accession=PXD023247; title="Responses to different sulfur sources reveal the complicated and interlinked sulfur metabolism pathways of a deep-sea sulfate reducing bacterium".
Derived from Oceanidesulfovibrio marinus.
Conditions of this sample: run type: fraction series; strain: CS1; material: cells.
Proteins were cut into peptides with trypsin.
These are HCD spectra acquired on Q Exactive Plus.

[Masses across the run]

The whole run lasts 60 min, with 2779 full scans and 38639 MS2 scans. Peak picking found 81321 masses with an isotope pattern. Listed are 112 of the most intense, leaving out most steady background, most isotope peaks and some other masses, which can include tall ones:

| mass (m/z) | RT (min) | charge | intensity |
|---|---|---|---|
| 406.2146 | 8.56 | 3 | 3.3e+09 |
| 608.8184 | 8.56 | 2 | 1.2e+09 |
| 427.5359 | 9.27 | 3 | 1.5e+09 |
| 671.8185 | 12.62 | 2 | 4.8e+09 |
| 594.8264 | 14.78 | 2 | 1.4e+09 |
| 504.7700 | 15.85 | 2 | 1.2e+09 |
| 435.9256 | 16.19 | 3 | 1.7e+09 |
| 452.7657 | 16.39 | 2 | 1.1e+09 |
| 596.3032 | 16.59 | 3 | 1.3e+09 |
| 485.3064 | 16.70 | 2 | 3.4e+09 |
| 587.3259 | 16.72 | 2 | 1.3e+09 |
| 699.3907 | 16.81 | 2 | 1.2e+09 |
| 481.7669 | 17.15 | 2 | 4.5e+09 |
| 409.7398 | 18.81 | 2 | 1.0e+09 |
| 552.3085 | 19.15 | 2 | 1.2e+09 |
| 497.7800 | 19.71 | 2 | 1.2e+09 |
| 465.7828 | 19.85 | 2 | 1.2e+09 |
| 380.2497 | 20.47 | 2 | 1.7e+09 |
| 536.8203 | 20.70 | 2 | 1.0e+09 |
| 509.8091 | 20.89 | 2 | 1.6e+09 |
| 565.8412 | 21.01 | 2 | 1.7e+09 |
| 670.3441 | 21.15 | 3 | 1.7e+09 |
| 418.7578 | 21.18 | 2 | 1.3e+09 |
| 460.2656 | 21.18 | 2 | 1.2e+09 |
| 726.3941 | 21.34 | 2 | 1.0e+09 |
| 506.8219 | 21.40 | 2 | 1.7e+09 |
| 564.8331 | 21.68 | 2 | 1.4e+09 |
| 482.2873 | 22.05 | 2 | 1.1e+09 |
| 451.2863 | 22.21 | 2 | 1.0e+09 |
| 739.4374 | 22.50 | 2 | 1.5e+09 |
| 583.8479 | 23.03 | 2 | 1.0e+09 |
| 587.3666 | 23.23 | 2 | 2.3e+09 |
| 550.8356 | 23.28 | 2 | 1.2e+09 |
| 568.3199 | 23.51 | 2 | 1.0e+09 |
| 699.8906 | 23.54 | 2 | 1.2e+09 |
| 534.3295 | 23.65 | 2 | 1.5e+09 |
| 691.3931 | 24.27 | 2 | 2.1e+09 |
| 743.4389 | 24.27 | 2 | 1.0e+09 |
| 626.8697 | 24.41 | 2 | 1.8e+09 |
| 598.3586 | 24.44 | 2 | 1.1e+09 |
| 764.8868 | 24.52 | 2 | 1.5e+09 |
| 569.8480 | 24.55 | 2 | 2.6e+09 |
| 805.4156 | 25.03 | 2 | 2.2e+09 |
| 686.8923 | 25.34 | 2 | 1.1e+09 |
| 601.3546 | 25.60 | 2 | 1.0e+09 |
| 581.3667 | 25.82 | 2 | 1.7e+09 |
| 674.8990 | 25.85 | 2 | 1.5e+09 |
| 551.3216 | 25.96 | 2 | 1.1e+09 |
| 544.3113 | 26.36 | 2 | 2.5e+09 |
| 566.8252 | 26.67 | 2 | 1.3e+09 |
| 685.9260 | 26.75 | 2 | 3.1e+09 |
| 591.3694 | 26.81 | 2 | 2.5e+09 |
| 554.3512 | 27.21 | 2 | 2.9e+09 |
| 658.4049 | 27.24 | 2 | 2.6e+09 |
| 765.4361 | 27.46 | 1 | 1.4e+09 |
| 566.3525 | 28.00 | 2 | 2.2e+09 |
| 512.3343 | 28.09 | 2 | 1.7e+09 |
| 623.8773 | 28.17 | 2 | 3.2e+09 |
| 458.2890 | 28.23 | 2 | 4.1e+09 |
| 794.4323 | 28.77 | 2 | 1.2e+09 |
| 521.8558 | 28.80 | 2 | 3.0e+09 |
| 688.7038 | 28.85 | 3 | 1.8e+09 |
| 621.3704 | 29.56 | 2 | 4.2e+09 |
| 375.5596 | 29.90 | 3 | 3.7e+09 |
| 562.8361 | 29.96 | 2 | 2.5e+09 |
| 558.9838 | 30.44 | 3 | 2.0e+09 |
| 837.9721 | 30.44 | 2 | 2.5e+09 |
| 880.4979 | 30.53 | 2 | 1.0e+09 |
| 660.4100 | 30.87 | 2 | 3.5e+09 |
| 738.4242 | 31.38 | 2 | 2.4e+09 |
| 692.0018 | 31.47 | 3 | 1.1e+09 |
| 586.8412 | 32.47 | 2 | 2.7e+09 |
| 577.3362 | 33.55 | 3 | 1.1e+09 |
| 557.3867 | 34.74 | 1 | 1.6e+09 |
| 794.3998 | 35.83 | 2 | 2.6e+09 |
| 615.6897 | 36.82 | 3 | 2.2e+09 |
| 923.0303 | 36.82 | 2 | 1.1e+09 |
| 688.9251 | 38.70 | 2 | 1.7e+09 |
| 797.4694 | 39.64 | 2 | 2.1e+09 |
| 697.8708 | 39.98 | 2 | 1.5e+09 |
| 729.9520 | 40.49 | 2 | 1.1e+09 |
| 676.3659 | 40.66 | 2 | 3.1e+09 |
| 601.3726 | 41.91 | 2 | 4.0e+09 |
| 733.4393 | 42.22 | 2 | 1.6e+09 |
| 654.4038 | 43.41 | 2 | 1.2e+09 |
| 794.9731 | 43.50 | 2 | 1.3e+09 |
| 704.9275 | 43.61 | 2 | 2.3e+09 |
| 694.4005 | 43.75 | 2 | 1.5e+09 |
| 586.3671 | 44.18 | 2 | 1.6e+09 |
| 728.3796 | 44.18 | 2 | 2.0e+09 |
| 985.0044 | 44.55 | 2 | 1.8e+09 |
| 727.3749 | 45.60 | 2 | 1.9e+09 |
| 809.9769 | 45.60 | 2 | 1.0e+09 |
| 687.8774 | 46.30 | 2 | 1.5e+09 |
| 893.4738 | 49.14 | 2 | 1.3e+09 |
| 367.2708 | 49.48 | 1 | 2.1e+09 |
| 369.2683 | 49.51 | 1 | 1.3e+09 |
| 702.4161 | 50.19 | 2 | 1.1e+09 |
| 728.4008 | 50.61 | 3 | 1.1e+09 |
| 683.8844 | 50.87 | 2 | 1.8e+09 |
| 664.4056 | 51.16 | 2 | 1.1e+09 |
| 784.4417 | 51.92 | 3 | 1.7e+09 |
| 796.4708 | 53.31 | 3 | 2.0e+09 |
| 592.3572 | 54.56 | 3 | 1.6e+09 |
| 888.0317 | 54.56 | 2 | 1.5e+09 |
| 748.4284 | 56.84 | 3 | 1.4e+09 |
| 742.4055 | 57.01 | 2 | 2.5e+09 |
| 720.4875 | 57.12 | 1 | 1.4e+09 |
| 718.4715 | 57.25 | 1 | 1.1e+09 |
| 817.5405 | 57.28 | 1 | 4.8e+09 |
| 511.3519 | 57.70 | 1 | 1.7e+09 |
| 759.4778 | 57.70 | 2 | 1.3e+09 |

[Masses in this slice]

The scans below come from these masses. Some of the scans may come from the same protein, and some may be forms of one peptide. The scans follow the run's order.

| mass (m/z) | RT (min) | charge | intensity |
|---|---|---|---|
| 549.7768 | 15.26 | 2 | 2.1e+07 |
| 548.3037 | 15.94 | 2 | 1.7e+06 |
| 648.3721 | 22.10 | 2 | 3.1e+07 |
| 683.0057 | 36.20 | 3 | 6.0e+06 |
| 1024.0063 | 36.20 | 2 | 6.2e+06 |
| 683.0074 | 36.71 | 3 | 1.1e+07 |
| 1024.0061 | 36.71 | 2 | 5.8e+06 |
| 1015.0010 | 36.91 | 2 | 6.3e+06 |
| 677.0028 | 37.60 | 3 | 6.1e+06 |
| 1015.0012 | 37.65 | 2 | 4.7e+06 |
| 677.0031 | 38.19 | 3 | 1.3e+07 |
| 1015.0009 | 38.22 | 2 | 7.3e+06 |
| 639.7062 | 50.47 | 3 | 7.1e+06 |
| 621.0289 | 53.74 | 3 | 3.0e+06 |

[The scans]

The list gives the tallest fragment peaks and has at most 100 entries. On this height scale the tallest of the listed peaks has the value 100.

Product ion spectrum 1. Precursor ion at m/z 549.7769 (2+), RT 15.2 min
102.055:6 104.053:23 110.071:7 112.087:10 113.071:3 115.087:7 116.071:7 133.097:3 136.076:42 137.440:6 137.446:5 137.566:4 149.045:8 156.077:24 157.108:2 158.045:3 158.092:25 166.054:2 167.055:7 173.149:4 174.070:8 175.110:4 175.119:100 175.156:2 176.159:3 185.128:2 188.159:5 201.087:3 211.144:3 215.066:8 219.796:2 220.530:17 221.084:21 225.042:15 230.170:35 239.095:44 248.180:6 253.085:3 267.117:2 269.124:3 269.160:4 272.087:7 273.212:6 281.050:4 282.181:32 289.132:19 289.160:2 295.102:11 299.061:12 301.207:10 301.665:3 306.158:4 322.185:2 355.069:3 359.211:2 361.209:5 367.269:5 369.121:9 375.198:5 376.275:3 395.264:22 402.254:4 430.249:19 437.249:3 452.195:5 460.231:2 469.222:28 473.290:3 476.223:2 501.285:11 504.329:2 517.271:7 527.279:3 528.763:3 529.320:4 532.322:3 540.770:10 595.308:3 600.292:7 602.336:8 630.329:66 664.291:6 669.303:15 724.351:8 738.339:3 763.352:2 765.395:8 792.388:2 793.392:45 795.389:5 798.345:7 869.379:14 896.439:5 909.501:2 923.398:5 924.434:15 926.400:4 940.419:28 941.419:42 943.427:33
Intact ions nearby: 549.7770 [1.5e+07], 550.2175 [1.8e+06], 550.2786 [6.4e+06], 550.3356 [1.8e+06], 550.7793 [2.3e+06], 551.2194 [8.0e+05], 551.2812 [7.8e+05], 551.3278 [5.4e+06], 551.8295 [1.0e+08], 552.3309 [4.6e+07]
Top candidate: (+229.16)-AEAEYMR, 75%
Source protein: Sigma-54-dependent Fis family transcriptional regulator (DQK91_17875, A0A6P1ZBT4), if the peptide is right
Labelled peaks:
175.119 → y1
630.329 → b4
793.392 → b5
136.076 → imm. Y
230.170 → tag ion
469.222 → y3
158.092 → y1-NH3
104.053 → imm. M
289.132 → y2-NH3
430.249 → b2
669.303 → y5
924.434 → b6
501.285 → b3
540.770 → prec-H2O²⁺
301.207 → b1
112.087 → imm. R-NH3
602.336 → a4
765.395 → a5
798.345 → y6
273.212 → a1
102.055 → imm. E
452.195 → y3-NH3
896.439 → a6
306.158 → y2
402.254 → a2
473.290 → a3
201.087 → internal-EA
157.108 → y1-H2O

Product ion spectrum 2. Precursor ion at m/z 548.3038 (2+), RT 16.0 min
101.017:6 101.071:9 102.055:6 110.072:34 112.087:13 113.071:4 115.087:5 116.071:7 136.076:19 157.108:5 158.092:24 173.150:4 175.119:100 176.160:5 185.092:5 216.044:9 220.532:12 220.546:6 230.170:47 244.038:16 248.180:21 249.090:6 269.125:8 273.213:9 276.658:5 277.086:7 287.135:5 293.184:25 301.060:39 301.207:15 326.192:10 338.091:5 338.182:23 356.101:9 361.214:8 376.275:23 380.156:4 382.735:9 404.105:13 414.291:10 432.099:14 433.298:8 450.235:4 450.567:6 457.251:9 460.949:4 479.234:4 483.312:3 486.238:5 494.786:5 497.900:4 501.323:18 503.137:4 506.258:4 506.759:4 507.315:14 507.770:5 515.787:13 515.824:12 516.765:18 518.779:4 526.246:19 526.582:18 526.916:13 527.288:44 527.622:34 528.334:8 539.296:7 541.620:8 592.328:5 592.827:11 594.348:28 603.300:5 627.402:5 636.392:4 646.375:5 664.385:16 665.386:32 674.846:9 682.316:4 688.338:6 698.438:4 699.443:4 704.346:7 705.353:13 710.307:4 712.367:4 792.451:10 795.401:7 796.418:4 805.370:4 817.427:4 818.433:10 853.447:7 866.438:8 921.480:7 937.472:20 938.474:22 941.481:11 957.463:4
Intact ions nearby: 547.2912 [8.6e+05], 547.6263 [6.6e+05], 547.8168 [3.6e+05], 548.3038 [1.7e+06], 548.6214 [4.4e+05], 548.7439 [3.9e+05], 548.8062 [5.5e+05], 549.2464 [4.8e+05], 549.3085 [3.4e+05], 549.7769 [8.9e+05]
Top candidate: (+229.16)-ALSYQER, 98%
Source protein: Sigma-54-dependent Fis family transcriptional regulator (DQK91_17875, A0A6P1ZBT4)
Labelled peaks:
175.119 → y1
230.170 → tag ion
158.092 → y1-NH3
136.076 → imm. Y
501.323 → b3
664.385 → b4
301.207 → b1
112.087 → imm. R-NH3
792.451 → b5
414.291 → b2
101.071 → imm. Q
273.213 → a1
795.401 → y6
539.296 → prec-H2O²⁺
921.480 → b6
102.055 → imm. E
287.135 → y2-NH3
157.108 → y1-H2O
646.375 → b4-H2O
636.392 → a4
682.316 → y5
483.312 → b3-H2O

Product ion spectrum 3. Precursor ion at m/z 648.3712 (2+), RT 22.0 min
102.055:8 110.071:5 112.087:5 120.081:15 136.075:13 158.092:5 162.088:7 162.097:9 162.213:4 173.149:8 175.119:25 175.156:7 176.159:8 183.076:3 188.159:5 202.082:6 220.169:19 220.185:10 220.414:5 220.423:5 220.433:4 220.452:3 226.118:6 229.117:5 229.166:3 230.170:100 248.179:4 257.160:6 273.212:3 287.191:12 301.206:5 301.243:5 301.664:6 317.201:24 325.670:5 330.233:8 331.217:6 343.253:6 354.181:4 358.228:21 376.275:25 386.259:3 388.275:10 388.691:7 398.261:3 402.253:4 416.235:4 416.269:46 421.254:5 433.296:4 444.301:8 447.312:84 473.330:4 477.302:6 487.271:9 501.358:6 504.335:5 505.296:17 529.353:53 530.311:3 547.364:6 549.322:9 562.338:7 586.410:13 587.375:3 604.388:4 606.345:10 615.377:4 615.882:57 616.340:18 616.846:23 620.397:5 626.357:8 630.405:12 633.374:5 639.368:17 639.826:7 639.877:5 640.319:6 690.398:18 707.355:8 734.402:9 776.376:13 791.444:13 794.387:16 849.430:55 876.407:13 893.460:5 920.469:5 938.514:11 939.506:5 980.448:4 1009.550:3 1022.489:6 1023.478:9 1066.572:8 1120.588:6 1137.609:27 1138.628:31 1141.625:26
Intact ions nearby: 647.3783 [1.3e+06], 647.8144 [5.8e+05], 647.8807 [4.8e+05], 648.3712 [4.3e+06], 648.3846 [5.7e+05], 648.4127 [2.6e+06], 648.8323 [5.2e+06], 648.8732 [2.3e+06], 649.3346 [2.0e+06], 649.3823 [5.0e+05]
Top candidate: (+229.16)-GAFTGADAK(+229.16), 99%
Source protein: Sigma-54-dependent Fis family transcriptional regulator (DQK91_17875, A0A6P1ZBT4)
Labelled peaks:
230.170 → tag ion
447.312 → y2
849.430 → b7
376.275 → y1
358.228 → b2
690.398 → y5
505.296 → b3
639.368 → prec-H2O²⁺
120.081 → imm. F
791.444 → y6
287.191 → b1
938.514 → y7
606.345 → b4
734.402 → b6
330.233 → a2
562.338 → y3
477.302 → a3
920.469 → b8
633.374 → y4
1009.550 → y8

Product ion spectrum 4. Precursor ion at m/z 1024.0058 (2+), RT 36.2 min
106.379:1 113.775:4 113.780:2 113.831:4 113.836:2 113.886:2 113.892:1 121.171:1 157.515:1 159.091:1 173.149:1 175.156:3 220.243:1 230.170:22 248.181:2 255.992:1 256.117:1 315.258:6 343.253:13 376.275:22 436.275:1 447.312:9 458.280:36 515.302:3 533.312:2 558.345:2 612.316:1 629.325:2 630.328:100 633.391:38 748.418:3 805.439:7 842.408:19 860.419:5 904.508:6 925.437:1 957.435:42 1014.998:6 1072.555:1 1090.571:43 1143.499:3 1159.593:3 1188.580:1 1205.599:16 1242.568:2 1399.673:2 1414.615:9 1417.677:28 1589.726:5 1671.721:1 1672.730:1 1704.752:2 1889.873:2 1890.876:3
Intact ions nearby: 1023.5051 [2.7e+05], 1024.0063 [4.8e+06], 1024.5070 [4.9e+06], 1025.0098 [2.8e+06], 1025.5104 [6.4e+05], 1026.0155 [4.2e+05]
Top candidate: (+229.16)-IDGDPDDGEVGDWAK(+229.16), 99%
Source protein: Flavodoxin (DQK91_10335, A0A6P1ZH82)
Labelled peaks:
630.328 → b4
1090.571 → y8
957.435 → b7
633.391 → y3
458.280 → b2
1417.677 → y11
230.170 → tag ion
376.275 → y1
842.408 → b6
1205.599 → y9
343.253 → b1
1414.615 → b12
447.312 → y2
805.439 → y5
315.258 → a1
904.508 → y6
1014.998 → prec-H2O²⁺
1589.726 → y13
515.302 → b3
748.418 → y4
1143.499 → b9
1399.673 → y11-H2O
1704.752 → y14
1242.568 → b10
1672.730 → b14+i
1188.580 → y9-NH3
159.091 → imm. W
612.316 → b4-H2O
1072.555 → y8-H2O
1671.721 → b14

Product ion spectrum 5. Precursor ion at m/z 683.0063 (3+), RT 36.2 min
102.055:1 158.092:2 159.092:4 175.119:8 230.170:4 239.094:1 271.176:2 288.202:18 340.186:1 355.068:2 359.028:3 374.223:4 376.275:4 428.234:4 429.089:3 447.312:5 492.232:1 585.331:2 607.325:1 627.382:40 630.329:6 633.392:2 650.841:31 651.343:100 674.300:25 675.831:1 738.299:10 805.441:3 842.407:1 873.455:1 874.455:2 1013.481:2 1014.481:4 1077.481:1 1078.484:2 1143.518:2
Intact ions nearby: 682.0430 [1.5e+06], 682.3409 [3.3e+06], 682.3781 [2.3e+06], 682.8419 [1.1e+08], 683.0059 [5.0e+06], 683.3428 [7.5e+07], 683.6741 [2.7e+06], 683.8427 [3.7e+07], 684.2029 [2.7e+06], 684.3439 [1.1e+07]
The same neutral mass as scan 4, in a different charge state and at about the same time. Shared peaks include scan 4's b4, b6, y1, y2, y3 and y5.
Top candidate: (+229.16)-IDGDPDDGEVGDWAK(+229.16), 90%
Source protein: Flavodoxin (DQK91_10335, A0A6P1ZH82)
Labelled peaks:
630.329 → b4
447.312 → y2
230.170 → tag ion
376.275 → y1
159.092 → imm. W
805.441 → y5
633.392 → y3
842.407 → b6
102.055 → imm. E
Further peaks fit a co-eluting peptide: (+229.16)-M(+15.99)DMDPLELR, charge 2, m/z 682.84; its peaks: y1 175.119, y2 288.202, b2 492.232, y5 627.382, b4 738.299, y7 873.455, b7 1077.481

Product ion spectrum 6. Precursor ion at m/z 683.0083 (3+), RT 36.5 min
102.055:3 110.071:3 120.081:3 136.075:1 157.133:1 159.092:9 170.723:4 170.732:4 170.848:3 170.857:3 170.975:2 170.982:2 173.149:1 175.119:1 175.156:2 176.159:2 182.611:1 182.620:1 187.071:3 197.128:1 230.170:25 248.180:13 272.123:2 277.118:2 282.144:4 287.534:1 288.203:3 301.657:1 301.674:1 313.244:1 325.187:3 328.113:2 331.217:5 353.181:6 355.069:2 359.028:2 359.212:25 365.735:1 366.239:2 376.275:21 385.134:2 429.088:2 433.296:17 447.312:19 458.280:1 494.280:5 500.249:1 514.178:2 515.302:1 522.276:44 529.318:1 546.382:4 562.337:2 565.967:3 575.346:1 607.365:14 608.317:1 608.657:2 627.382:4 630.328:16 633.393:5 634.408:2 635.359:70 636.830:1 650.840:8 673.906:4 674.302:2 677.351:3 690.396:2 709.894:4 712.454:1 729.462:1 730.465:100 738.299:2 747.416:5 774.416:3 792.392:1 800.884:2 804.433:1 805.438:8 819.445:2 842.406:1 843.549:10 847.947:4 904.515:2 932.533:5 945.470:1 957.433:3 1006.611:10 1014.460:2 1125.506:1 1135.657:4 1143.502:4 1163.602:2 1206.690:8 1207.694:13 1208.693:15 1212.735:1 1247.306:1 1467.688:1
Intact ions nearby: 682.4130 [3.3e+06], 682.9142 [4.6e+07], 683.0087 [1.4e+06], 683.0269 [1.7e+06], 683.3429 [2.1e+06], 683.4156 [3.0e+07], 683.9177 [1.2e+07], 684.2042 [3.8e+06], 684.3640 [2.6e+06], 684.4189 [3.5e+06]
Same precursor as scan 5 and at about the same time. Recurring here: that scan's b4, b6, y1, y2, y3 and y5.
Top candidate: (+229.16)-IDGDPDDGEVGDWAK(+229.16), 90%
Source protein: Flavodoxin (DQK91_10335, A0A6P1ZH82)
Labelled peaks:
230.170 → tag ion
376.275 → y1
447.312 → y2
630.328 → b4
159.092 → imm. W
805.438 → y5
633.393 → y3
1143.502 → b9
102.055 → imm. E
957.433 → b7
904.515 → y6
1014.460 → b8
458.280 → b2
842.406 → b6
515.302 → b3
Further peaks fit a co-eluting peptide: (+229.16)-EYIPSIGK(+229.16), charge 2, m/z 682.91; its peaks: y2 433.296, b2 522.276, y3 546.382, b3 635.359, y5 730.465, b5 819.445, y6 843.549, b6 932.533, y7 1006.611

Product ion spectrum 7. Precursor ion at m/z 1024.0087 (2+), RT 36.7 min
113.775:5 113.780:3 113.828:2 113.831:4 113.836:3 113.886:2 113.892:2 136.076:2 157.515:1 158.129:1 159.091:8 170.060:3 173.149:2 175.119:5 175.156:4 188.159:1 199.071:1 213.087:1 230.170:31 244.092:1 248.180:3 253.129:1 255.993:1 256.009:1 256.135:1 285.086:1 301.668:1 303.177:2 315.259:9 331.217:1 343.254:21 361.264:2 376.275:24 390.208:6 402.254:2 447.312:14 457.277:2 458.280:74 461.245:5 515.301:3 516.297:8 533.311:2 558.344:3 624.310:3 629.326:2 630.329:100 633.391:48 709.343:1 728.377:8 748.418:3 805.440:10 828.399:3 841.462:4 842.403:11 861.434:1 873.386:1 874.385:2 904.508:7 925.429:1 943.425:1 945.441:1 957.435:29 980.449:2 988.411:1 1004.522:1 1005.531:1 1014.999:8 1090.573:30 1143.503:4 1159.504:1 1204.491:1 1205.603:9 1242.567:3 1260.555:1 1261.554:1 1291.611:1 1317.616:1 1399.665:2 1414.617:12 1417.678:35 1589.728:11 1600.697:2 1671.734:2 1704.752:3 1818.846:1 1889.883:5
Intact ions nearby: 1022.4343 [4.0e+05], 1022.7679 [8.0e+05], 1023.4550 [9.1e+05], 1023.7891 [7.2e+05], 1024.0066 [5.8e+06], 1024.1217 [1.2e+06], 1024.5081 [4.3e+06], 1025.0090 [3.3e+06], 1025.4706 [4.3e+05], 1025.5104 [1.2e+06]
The same neutral mass as scan 6, in a different charge state and at about the same time. Shared peaks include scan 6's b6, b7, b9, y1, y2, y3, y5 and y6.
Top candidate: (+229.16)-IDGDPDDGEVGDWAK(+229.16), 99%
Source protein: Flavodoxin (DQK91_10335, A0A6P1ZH82)
Labelled peaks:
630.329 → b4
458.280 → b2
633.391 → y3
1417.678 → y11
230.170 → tag ion
1090.573 → y8
957.435 → b7
376.275 → y1
343.254 → b1
447.312 → y2
1414.617 → b12
1589.728 → y13
842.403 → b6
805.440 → y5
1205.603 → y9
315.259 → a1
159.091 → imm. W
1014.999 → prec-H2O²⁺
904.508 → y6
1143.503 → b9
1704.752 → y14
515.301 → b3
748.418 → y4
1242.567 → b10
1671.734 → b14
1600.697 → b13
1399.665 → y11-H2O
213.087 → internal-DP
709.343 → y11²⁺

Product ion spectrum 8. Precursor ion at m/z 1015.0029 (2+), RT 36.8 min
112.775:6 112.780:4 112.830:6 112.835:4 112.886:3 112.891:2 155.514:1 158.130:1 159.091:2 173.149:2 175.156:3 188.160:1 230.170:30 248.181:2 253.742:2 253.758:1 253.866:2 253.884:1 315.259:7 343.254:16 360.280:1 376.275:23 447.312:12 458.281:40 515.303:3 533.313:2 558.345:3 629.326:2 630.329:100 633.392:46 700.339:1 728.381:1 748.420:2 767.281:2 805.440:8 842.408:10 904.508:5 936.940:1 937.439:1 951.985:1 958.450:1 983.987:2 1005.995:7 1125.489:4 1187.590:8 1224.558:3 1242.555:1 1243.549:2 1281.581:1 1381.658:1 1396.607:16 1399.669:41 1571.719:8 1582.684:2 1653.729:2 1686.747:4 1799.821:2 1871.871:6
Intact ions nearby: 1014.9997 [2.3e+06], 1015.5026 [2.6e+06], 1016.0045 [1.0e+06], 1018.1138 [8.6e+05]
Top candidate: (+229.16)-IDGDPDD(-18.01)GEVGDWAK(+229.16), 50%; or (+229.16)-IDGDPDDGE(-18.01)VGDWAK(+229.16), 40%
Source protein: Flavodoxin (DQK91_10335, A0A6P1ZH82)
Labelled peaks (best match):
630.329 → b4
633.392 → y3
1399.669 → y11
458.281 → b2
230.170 → tag ion
376.275 → y1
343.254 → b1
1396.607 → b12
447.312 → y2
842.408 → b6
1187.590 → y9
805.440 → y5
1571.719 → y13
1005.995 → prec-H2O²⁺
315.259 → a1
904.508 → y6
1125.489 → b9
1686.747 → y14
1224.558 → b10
515.303 → b3
1653.729 → b14
748.420 → y4
1582.684 → b13
159.091 → imm. W
1381.658 → y11-H2O
1281.581 → b11
700.339 → y11²⁺

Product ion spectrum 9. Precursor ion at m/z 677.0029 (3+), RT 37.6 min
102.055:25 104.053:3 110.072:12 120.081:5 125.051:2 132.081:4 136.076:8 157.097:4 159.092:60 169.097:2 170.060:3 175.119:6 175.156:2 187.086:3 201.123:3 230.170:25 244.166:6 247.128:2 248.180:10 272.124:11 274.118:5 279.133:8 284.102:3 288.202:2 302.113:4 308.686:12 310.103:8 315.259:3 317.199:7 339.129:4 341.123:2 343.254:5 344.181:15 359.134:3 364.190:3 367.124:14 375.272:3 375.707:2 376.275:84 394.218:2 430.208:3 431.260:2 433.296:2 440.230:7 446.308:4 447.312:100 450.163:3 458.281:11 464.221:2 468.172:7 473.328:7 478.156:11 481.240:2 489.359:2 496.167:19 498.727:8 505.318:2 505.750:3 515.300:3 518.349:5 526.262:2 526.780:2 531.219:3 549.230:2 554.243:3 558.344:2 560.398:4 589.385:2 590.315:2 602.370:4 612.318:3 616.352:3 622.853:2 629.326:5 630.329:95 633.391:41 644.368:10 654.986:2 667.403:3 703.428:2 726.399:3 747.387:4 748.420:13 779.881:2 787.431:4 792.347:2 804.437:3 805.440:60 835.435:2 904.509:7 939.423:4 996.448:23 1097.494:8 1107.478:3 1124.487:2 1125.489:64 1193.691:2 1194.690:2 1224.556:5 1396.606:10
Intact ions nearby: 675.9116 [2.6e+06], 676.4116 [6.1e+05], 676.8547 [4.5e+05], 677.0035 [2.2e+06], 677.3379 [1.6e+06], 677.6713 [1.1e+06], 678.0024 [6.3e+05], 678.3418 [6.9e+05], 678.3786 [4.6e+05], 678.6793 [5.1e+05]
Top candidate: (+229.16)-IDGDPD(-18.01)DGEVGDWAK(+229.16), 45%; or (+229.16)-IDGDPDD(-18.01)GEVGDWAK(+229.16), 45%
Source protein: Flavodoxin (DQK91_10335, A0A6P1ZH82)
Labelled peaks (best match):
447.312 → y2
630.329 → b4
376.275 → y1
1125.489 → b9
805.440 → y5
159.092 → imm. W
633.391 → y3
230.170 → tag ion
102.055 → imm. E
996.448 → b8
496.167 → internal-PD(-18.01)DGE
367.124 → internal-GDPD(-18.01)
748.420 → y4
308.686 → y3-NH3²⁺
272.124 → internal-VGD
458.281 → b2
1396.606 → b12
1097.494 → a9
310.103 → internal-DPD(-18.01)
317.199 → y3²⁺
904.509 → y6
343.254 → b1
274.118 → internal-DW-CO
1224.556 → b10
939.423 → b7
787.431 → y5-H2O
302.113 → internal-DW
157.097 → internal-VG
612.318 → b4-H2O
1107.478 → b9-H2O
315.259 → a1
359.134 → internal-GDW
515.300 → b3
394.218 → y5-H2O²⁺

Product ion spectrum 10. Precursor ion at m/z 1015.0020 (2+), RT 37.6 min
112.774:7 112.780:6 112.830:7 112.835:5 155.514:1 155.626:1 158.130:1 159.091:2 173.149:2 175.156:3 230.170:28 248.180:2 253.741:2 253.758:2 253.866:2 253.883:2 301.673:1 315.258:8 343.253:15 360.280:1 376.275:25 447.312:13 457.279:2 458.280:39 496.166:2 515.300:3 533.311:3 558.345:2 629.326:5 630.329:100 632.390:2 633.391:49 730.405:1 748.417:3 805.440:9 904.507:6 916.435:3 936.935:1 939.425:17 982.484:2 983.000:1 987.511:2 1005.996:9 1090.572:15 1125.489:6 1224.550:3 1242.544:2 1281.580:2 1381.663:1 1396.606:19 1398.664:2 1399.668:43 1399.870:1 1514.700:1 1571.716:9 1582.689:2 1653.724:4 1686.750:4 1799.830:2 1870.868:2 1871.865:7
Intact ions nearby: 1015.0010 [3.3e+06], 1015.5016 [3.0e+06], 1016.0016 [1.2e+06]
Top candidate: (+229.16)-IDGDPD(-18.01)DGEVGDWAK(+229.16), 45%; or (+229.16)-IDGDPDD(-18.01)GEVGDWAK(+229.16), 45%
Source protein: Flavodoxin (DQK91_10335, A0A6P1ZH82)
Labelled peaks (best match):
630.329 → b4
633.391 → y3
1399.668 → y11
458.280 → b2
230.170 → tag ion
376.275 → y1
1396.606 → b12
939.425 → b7
1090.572 → y8
343.253 → b1
447.312 → y2
1571.716 → y13
805.440 → y5
1005.996 → prec-H2O²⁺
315.258 → a1
904.507 → y6
1125.489 → b9
1653.724 → b14
1686.750 → y14
1224.550 → b10
515.300 → b3
748.417 → y4
1582.689 → b13
159.091 → imm. W
1281.580 → b11
496.166 → internal-PD(-18.01)DGE
1514.700 → y12
730.405 → y4-H2O
1381.663 → y11-H2O

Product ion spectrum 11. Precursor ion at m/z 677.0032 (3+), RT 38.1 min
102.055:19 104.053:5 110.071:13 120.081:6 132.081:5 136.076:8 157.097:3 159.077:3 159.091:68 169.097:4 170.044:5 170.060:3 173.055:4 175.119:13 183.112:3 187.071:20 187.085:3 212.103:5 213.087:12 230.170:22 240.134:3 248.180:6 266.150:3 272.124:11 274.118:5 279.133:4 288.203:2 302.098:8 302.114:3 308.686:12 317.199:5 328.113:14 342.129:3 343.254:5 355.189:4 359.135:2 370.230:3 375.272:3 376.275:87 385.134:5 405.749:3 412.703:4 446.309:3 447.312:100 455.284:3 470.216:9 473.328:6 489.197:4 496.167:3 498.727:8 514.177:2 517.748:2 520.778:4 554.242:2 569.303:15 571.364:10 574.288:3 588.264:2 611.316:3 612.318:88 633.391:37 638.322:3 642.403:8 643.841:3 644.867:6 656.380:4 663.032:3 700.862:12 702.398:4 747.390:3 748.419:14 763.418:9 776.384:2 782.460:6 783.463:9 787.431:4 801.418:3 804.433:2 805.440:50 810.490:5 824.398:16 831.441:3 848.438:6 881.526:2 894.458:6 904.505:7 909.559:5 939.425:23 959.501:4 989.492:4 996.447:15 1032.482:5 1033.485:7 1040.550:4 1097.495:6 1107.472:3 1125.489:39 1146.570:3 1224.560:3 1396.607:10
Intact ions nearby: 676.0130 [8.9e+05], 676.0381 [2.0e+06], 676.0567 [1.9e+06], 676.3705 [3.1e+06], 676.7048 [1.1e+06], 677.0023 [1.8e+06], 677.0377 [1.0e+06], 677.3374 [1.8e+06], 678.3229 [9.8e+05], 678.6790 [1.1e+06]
Top candidate: (+229.16)-ID(-18.01)GDPDDGEVGDWAK(+229.16), 50%; or (+229.16)-IDGD(-18.01)PDDGEVGDWAK(+229.16), 40%
Source protein: Flavodoxin (DQK91_10335, A0A6P1ZH82)
Labelled peaks (best match):
447.312 → y2
612.318 → b4
376.275 → y1
159.091 → imm. W
805.440 → y5
1125.489 → b9
633.391 → y3
939.425 → b7
230.170 → tag ion
187.071 → internal-GE
102.055 → imm. E
824.398 → b6
996.447 → b8
748.419 → y4
328.113 → internal-DPD
308.686 → y3-NH3²⁺
213.087 → internal-DP
272.124 → internal-VGD
1396.607 → b12
302.098 → internal-DGE
904.505 → y6
1097.495 → a9
385.134 → internal-GDPD
343.254 → b1
317.199 → y3²⁺
274.118 → internal-DW-CO
173.055 → internal-GD
787.431 → y5-H2O
1224.560 → b10
159.077 → internal-GE-CO
157.097 → internal-VG
1107.472 → b9-H2O
302.114 → internal-DW
359.135 → internal-GDW
514.177 → internal-PDDGE

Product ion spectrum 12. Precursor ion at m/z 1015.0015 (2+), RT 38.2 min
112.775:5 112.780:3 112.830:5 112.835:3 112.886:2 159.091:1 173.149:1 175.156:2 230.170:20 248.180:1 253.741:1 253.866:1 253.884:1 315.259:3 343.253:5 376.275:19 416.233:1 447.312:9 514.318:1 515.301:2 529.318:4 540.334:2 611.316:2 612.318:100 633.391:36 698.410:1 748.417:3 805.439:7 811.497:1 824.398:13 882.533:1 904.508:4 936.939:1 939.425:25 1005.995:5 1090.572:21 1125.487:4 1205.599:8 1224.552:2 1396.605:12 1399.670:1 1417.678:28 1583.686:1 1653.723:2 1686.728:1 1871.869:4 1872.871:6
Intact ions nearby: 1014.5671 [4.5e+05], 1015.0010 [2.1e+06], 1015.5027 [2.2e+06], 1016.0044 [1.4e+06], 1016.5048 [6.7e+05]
Against scan 4, this peptide measures about 18.01 Da lighter. The peaks in common include scan 4's y2, y3, y4, y5, y6, y8, y9 and y11. Moved by the same mass: that scan's b4 to 612.318, b6 to 824.398, b7 to 939.425, b9 to 1125.487, b10 to 1224.552.
Top candidate: (+229.16)-IDGD(-18.01)PDDGEVGDWAK(+229.16), 85%
Source protein: Flavodoxin (DQK91_10335, A0A6P1ZH82)
Labelled peaks:
612.318 → b4
633.391 → y3
1417.678 → y11
939.425 → b7
1090.572 → y8
230.170 → tag ion
376.275 → y1
824.398 → b6
1396.605 → b12
447.312 → y2
1205.599 → y9
805.439 → y5
1005.995 → prec-H2O²⁺
343.253 → b1
904.508 → y6
1125.487 → b9
315.259 → a1
748.417 → y4
1653.723 → b14
1224.552 → b10
515.301 → b3
1399.670 → y11-H2O
1686.728 → y14
159.091 → imm. W

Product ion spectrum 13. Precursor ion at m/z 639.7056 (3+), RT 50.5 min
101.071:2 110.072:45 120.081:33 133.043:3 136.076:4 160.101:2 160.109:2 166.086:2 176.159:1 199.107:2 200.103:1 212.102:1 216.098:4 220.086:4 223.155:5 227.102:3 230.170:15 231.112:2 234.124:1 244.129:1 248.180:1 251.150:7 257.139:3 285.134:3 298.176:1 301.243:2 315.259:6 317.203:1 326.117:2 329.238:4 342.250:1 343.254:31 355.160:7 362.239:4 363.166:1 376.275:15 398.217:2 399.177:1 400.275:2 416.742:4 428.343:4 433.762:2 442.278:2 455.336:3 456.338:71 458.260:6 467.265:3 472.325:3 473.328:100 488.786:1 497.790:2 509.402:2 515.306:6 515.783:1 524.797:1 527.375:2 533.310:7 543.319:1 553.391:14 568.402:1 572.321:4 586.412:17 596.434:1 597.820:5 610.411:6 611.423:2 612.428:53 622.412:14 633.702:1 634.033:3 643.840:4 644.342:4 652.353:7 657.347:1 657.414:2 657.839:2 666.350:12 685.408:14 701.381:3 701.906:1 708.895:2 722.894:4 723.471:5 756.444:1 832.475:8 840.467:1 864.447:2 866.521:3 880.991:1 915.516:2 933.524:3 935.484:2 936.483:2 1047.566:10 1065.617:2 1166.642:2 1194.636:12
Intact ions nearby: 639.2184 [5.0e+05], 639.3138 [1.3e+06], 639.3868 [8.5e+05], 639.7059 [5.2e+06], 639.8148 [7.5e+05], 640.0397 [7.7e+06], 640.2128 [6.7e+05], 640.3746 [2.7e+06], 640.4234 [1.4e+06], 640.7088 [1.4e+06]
Top candidate: (+229.16)-VADGLFTNFHLPK(+229.16), 99%
Source protein: S-adenosylmethionine:tRNA ribosyltransferase-isomerase (queA, A0A6P1ZJU4)
Labelled peaks:
473.328 → y2
110.072 → imm. H
120.081 → imm. F
586.412 → y3
230.170 → tag ion
376.275 → y1
685.408 → b5
666.350 → b10²⁺
1194.636 → b9
1047.566 → b8
832.475 → b6
251.150 → internal-HL
515.306 → b3
723.471 → y4
223.155 → internal-HL-CO
362.239 → y4²⁺
329.238 → b1
722.894 → b11²⁺
216.098 → internal-TN
572.321 → b4
634.033 → prec-NH3³⁺
285.134 → internal-FH
257.139 → internal-FH-CO
933.524 → b7
657.839 → b10-NH3²⁺
915.516 → b7-H2O
398.217 → internal-FHL
301.243 → a1
1166.642 → a9
657.414 → a5
400.275 → b2
543.319 → y7²⁺
633.702 → prec-H2O³⁺
568.402 → y3-H2O
701.906 → y10²⁺
399.177 → internal-NFH
363.166 → internal-FTN
657.347 → b10-H2O²⁺

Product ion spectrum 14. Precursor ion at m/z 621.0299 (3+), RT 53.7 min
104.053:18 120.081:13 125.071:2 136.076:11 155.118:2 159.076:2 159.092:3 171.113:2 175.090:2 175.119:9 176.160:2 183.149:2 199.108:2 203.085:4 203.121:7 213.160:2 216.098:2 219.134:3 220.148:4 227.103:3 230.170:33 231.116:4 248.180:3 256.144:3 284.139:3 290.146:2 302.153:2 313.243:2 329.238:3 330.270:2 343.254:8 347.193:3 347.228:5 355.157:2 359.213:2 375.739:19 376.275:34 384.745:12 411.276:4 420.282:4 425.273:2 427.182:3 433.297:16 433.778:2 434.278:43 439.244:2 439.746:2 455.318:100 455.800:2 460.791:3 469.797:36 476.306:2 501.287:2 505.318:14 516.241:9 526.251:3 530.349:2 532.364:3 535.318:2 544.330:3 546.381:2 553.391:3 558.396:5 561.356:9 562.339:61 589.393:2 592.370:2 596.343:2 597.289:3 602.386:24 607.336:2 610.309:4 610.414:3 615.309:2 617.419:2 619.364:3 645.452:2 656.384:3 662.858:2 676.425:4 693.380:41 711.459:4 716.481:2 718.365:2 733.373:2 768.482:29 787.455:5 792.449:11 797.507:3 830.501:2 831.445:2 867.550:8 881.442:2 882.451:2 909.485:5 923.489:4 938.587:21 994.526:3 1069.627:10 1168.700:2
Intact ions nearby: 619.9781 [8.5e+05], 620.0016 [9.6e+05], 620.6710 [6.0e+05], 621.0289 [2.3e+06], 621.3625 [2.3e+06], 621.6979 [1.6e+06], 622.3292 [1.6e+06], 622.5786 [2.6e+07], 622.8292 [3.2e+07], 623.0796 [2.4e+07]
Top candidate: (+229.16)-IPLGTGVAMVMGEK(+229.16), 99%
Source protein: S-adenosylmethionine:tRNA ribosyltransferase-isomerase (queA, A0A6P1ZJU4)
Labelled peaks:
562.339 → y3
693.380 → y4
376.275 → y1
230.170 → tag ion
768.482 → b6
938.587 → b8
104.053 → imm. M
505.318 → y2
792.449 → y5
1069.627 → b9
343.254 → b1
867.550 → b7
923.489 → y6
711.459 → b5
553.391 → b3
544.330 → y3-H2O
994.526 → y7
610.414 → b4
347.193 → y4²⁺
216.098 → internal-GTG
302.153 → internal-VAM
1168.700 → b10

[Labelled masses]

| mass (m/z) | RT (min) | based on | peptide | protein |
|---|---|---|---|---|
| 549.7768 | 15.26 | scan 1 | (+229.16)-AEAEYMR (uncertain) | Sigma-54-dependent Fis family transcriptional regulator (A0A6P1ZBT4), if the peptide is right |
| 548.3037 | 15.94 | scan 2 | (+229.16)-ALSYQER | Sigma-54-dependent Fis family transcriptional regulator (A0A6P1ZBT4) |
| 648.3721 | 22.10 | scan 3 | (+229.16)-GAFTGADAK(+229.16) | Sigma-54-dependent Fis family transcriptional regulator (A0A6P1ZBT4) |
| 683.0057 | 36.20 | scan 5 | (+229.16)-IDGDPDDGEVGDWAK(+229.16) | Flavodoxin (A0A6P1ZH82) |
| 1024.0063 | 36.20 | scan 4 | (+229.16)-IDGDPDDGEVGDWAK(+229.16) | Flavodoxin (A0A6P1ZH82) |
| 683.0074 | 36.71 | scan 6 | (+229.16)-IDGDPDDGEVGDWAK(+229.16) | Flavodoxin (A0A6P1ZH82) |
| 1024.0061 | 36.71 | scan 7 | (+229.16)-IDGDPDDGEVGDWAK(+229.16) | Flavodoxin (A0A6P1ZH82) |
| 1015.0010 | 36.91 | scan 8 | (+229.16)-IDGDPDD(-18.01)GEVGDWAK(+229.16) (site uncertain) | Flavodoxin (A0A6P1ZH82) |
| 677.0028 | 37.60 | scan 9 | (+229.16)-IDGDPD(-18.01)DGEVGDWAK(+229.16) (site uncertain) | Flavodoxin (A0A6P1ZH82) |
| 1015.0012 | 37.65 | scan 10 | (+229.16)-IDGDPD(-18.01)DGEVGDWAK(+229.16) (site uncertain) | Flavodoxin (A0A6P1ZH82) |
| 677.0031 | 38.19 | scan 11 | (+229.16)-ID(-18.01)GDPDDGEVGDWAK(+229.16) (site uncertain) | Flavodoxin (A0A6P1ZH82) |
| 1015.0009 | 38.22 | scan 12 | (+229.16)-IDGD(-18.01)PDDGEVGDWAK(+229.16) | Flavodoxin (A0A6P1ZH82) |
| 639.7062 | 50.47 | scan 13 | (+229.16)-VADGLFTNFHLPK(+229.16) | queA |
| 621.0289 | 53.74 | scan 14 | (+229.16)-IPLGTGVAMVMGEK(+229.16) | queA |

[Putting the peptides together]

- Scans 2 and 3: 2 peptides of Sigma-54-dependent Fis family transcriptional regulator (DQK91_17875, A0A6P1ZBT4). These scans cover residues 116-122 and 211-219 of its 473 residues. Scan 1 may belong here too.
- Scans 13 and 14: 2 peptides of S-adenosylmethionine:tRNA ribosyltransferase-isomerase (queA, A0A6P1ZJU4). These scans cover residues 122-135 and 306-318 of its 358 residues.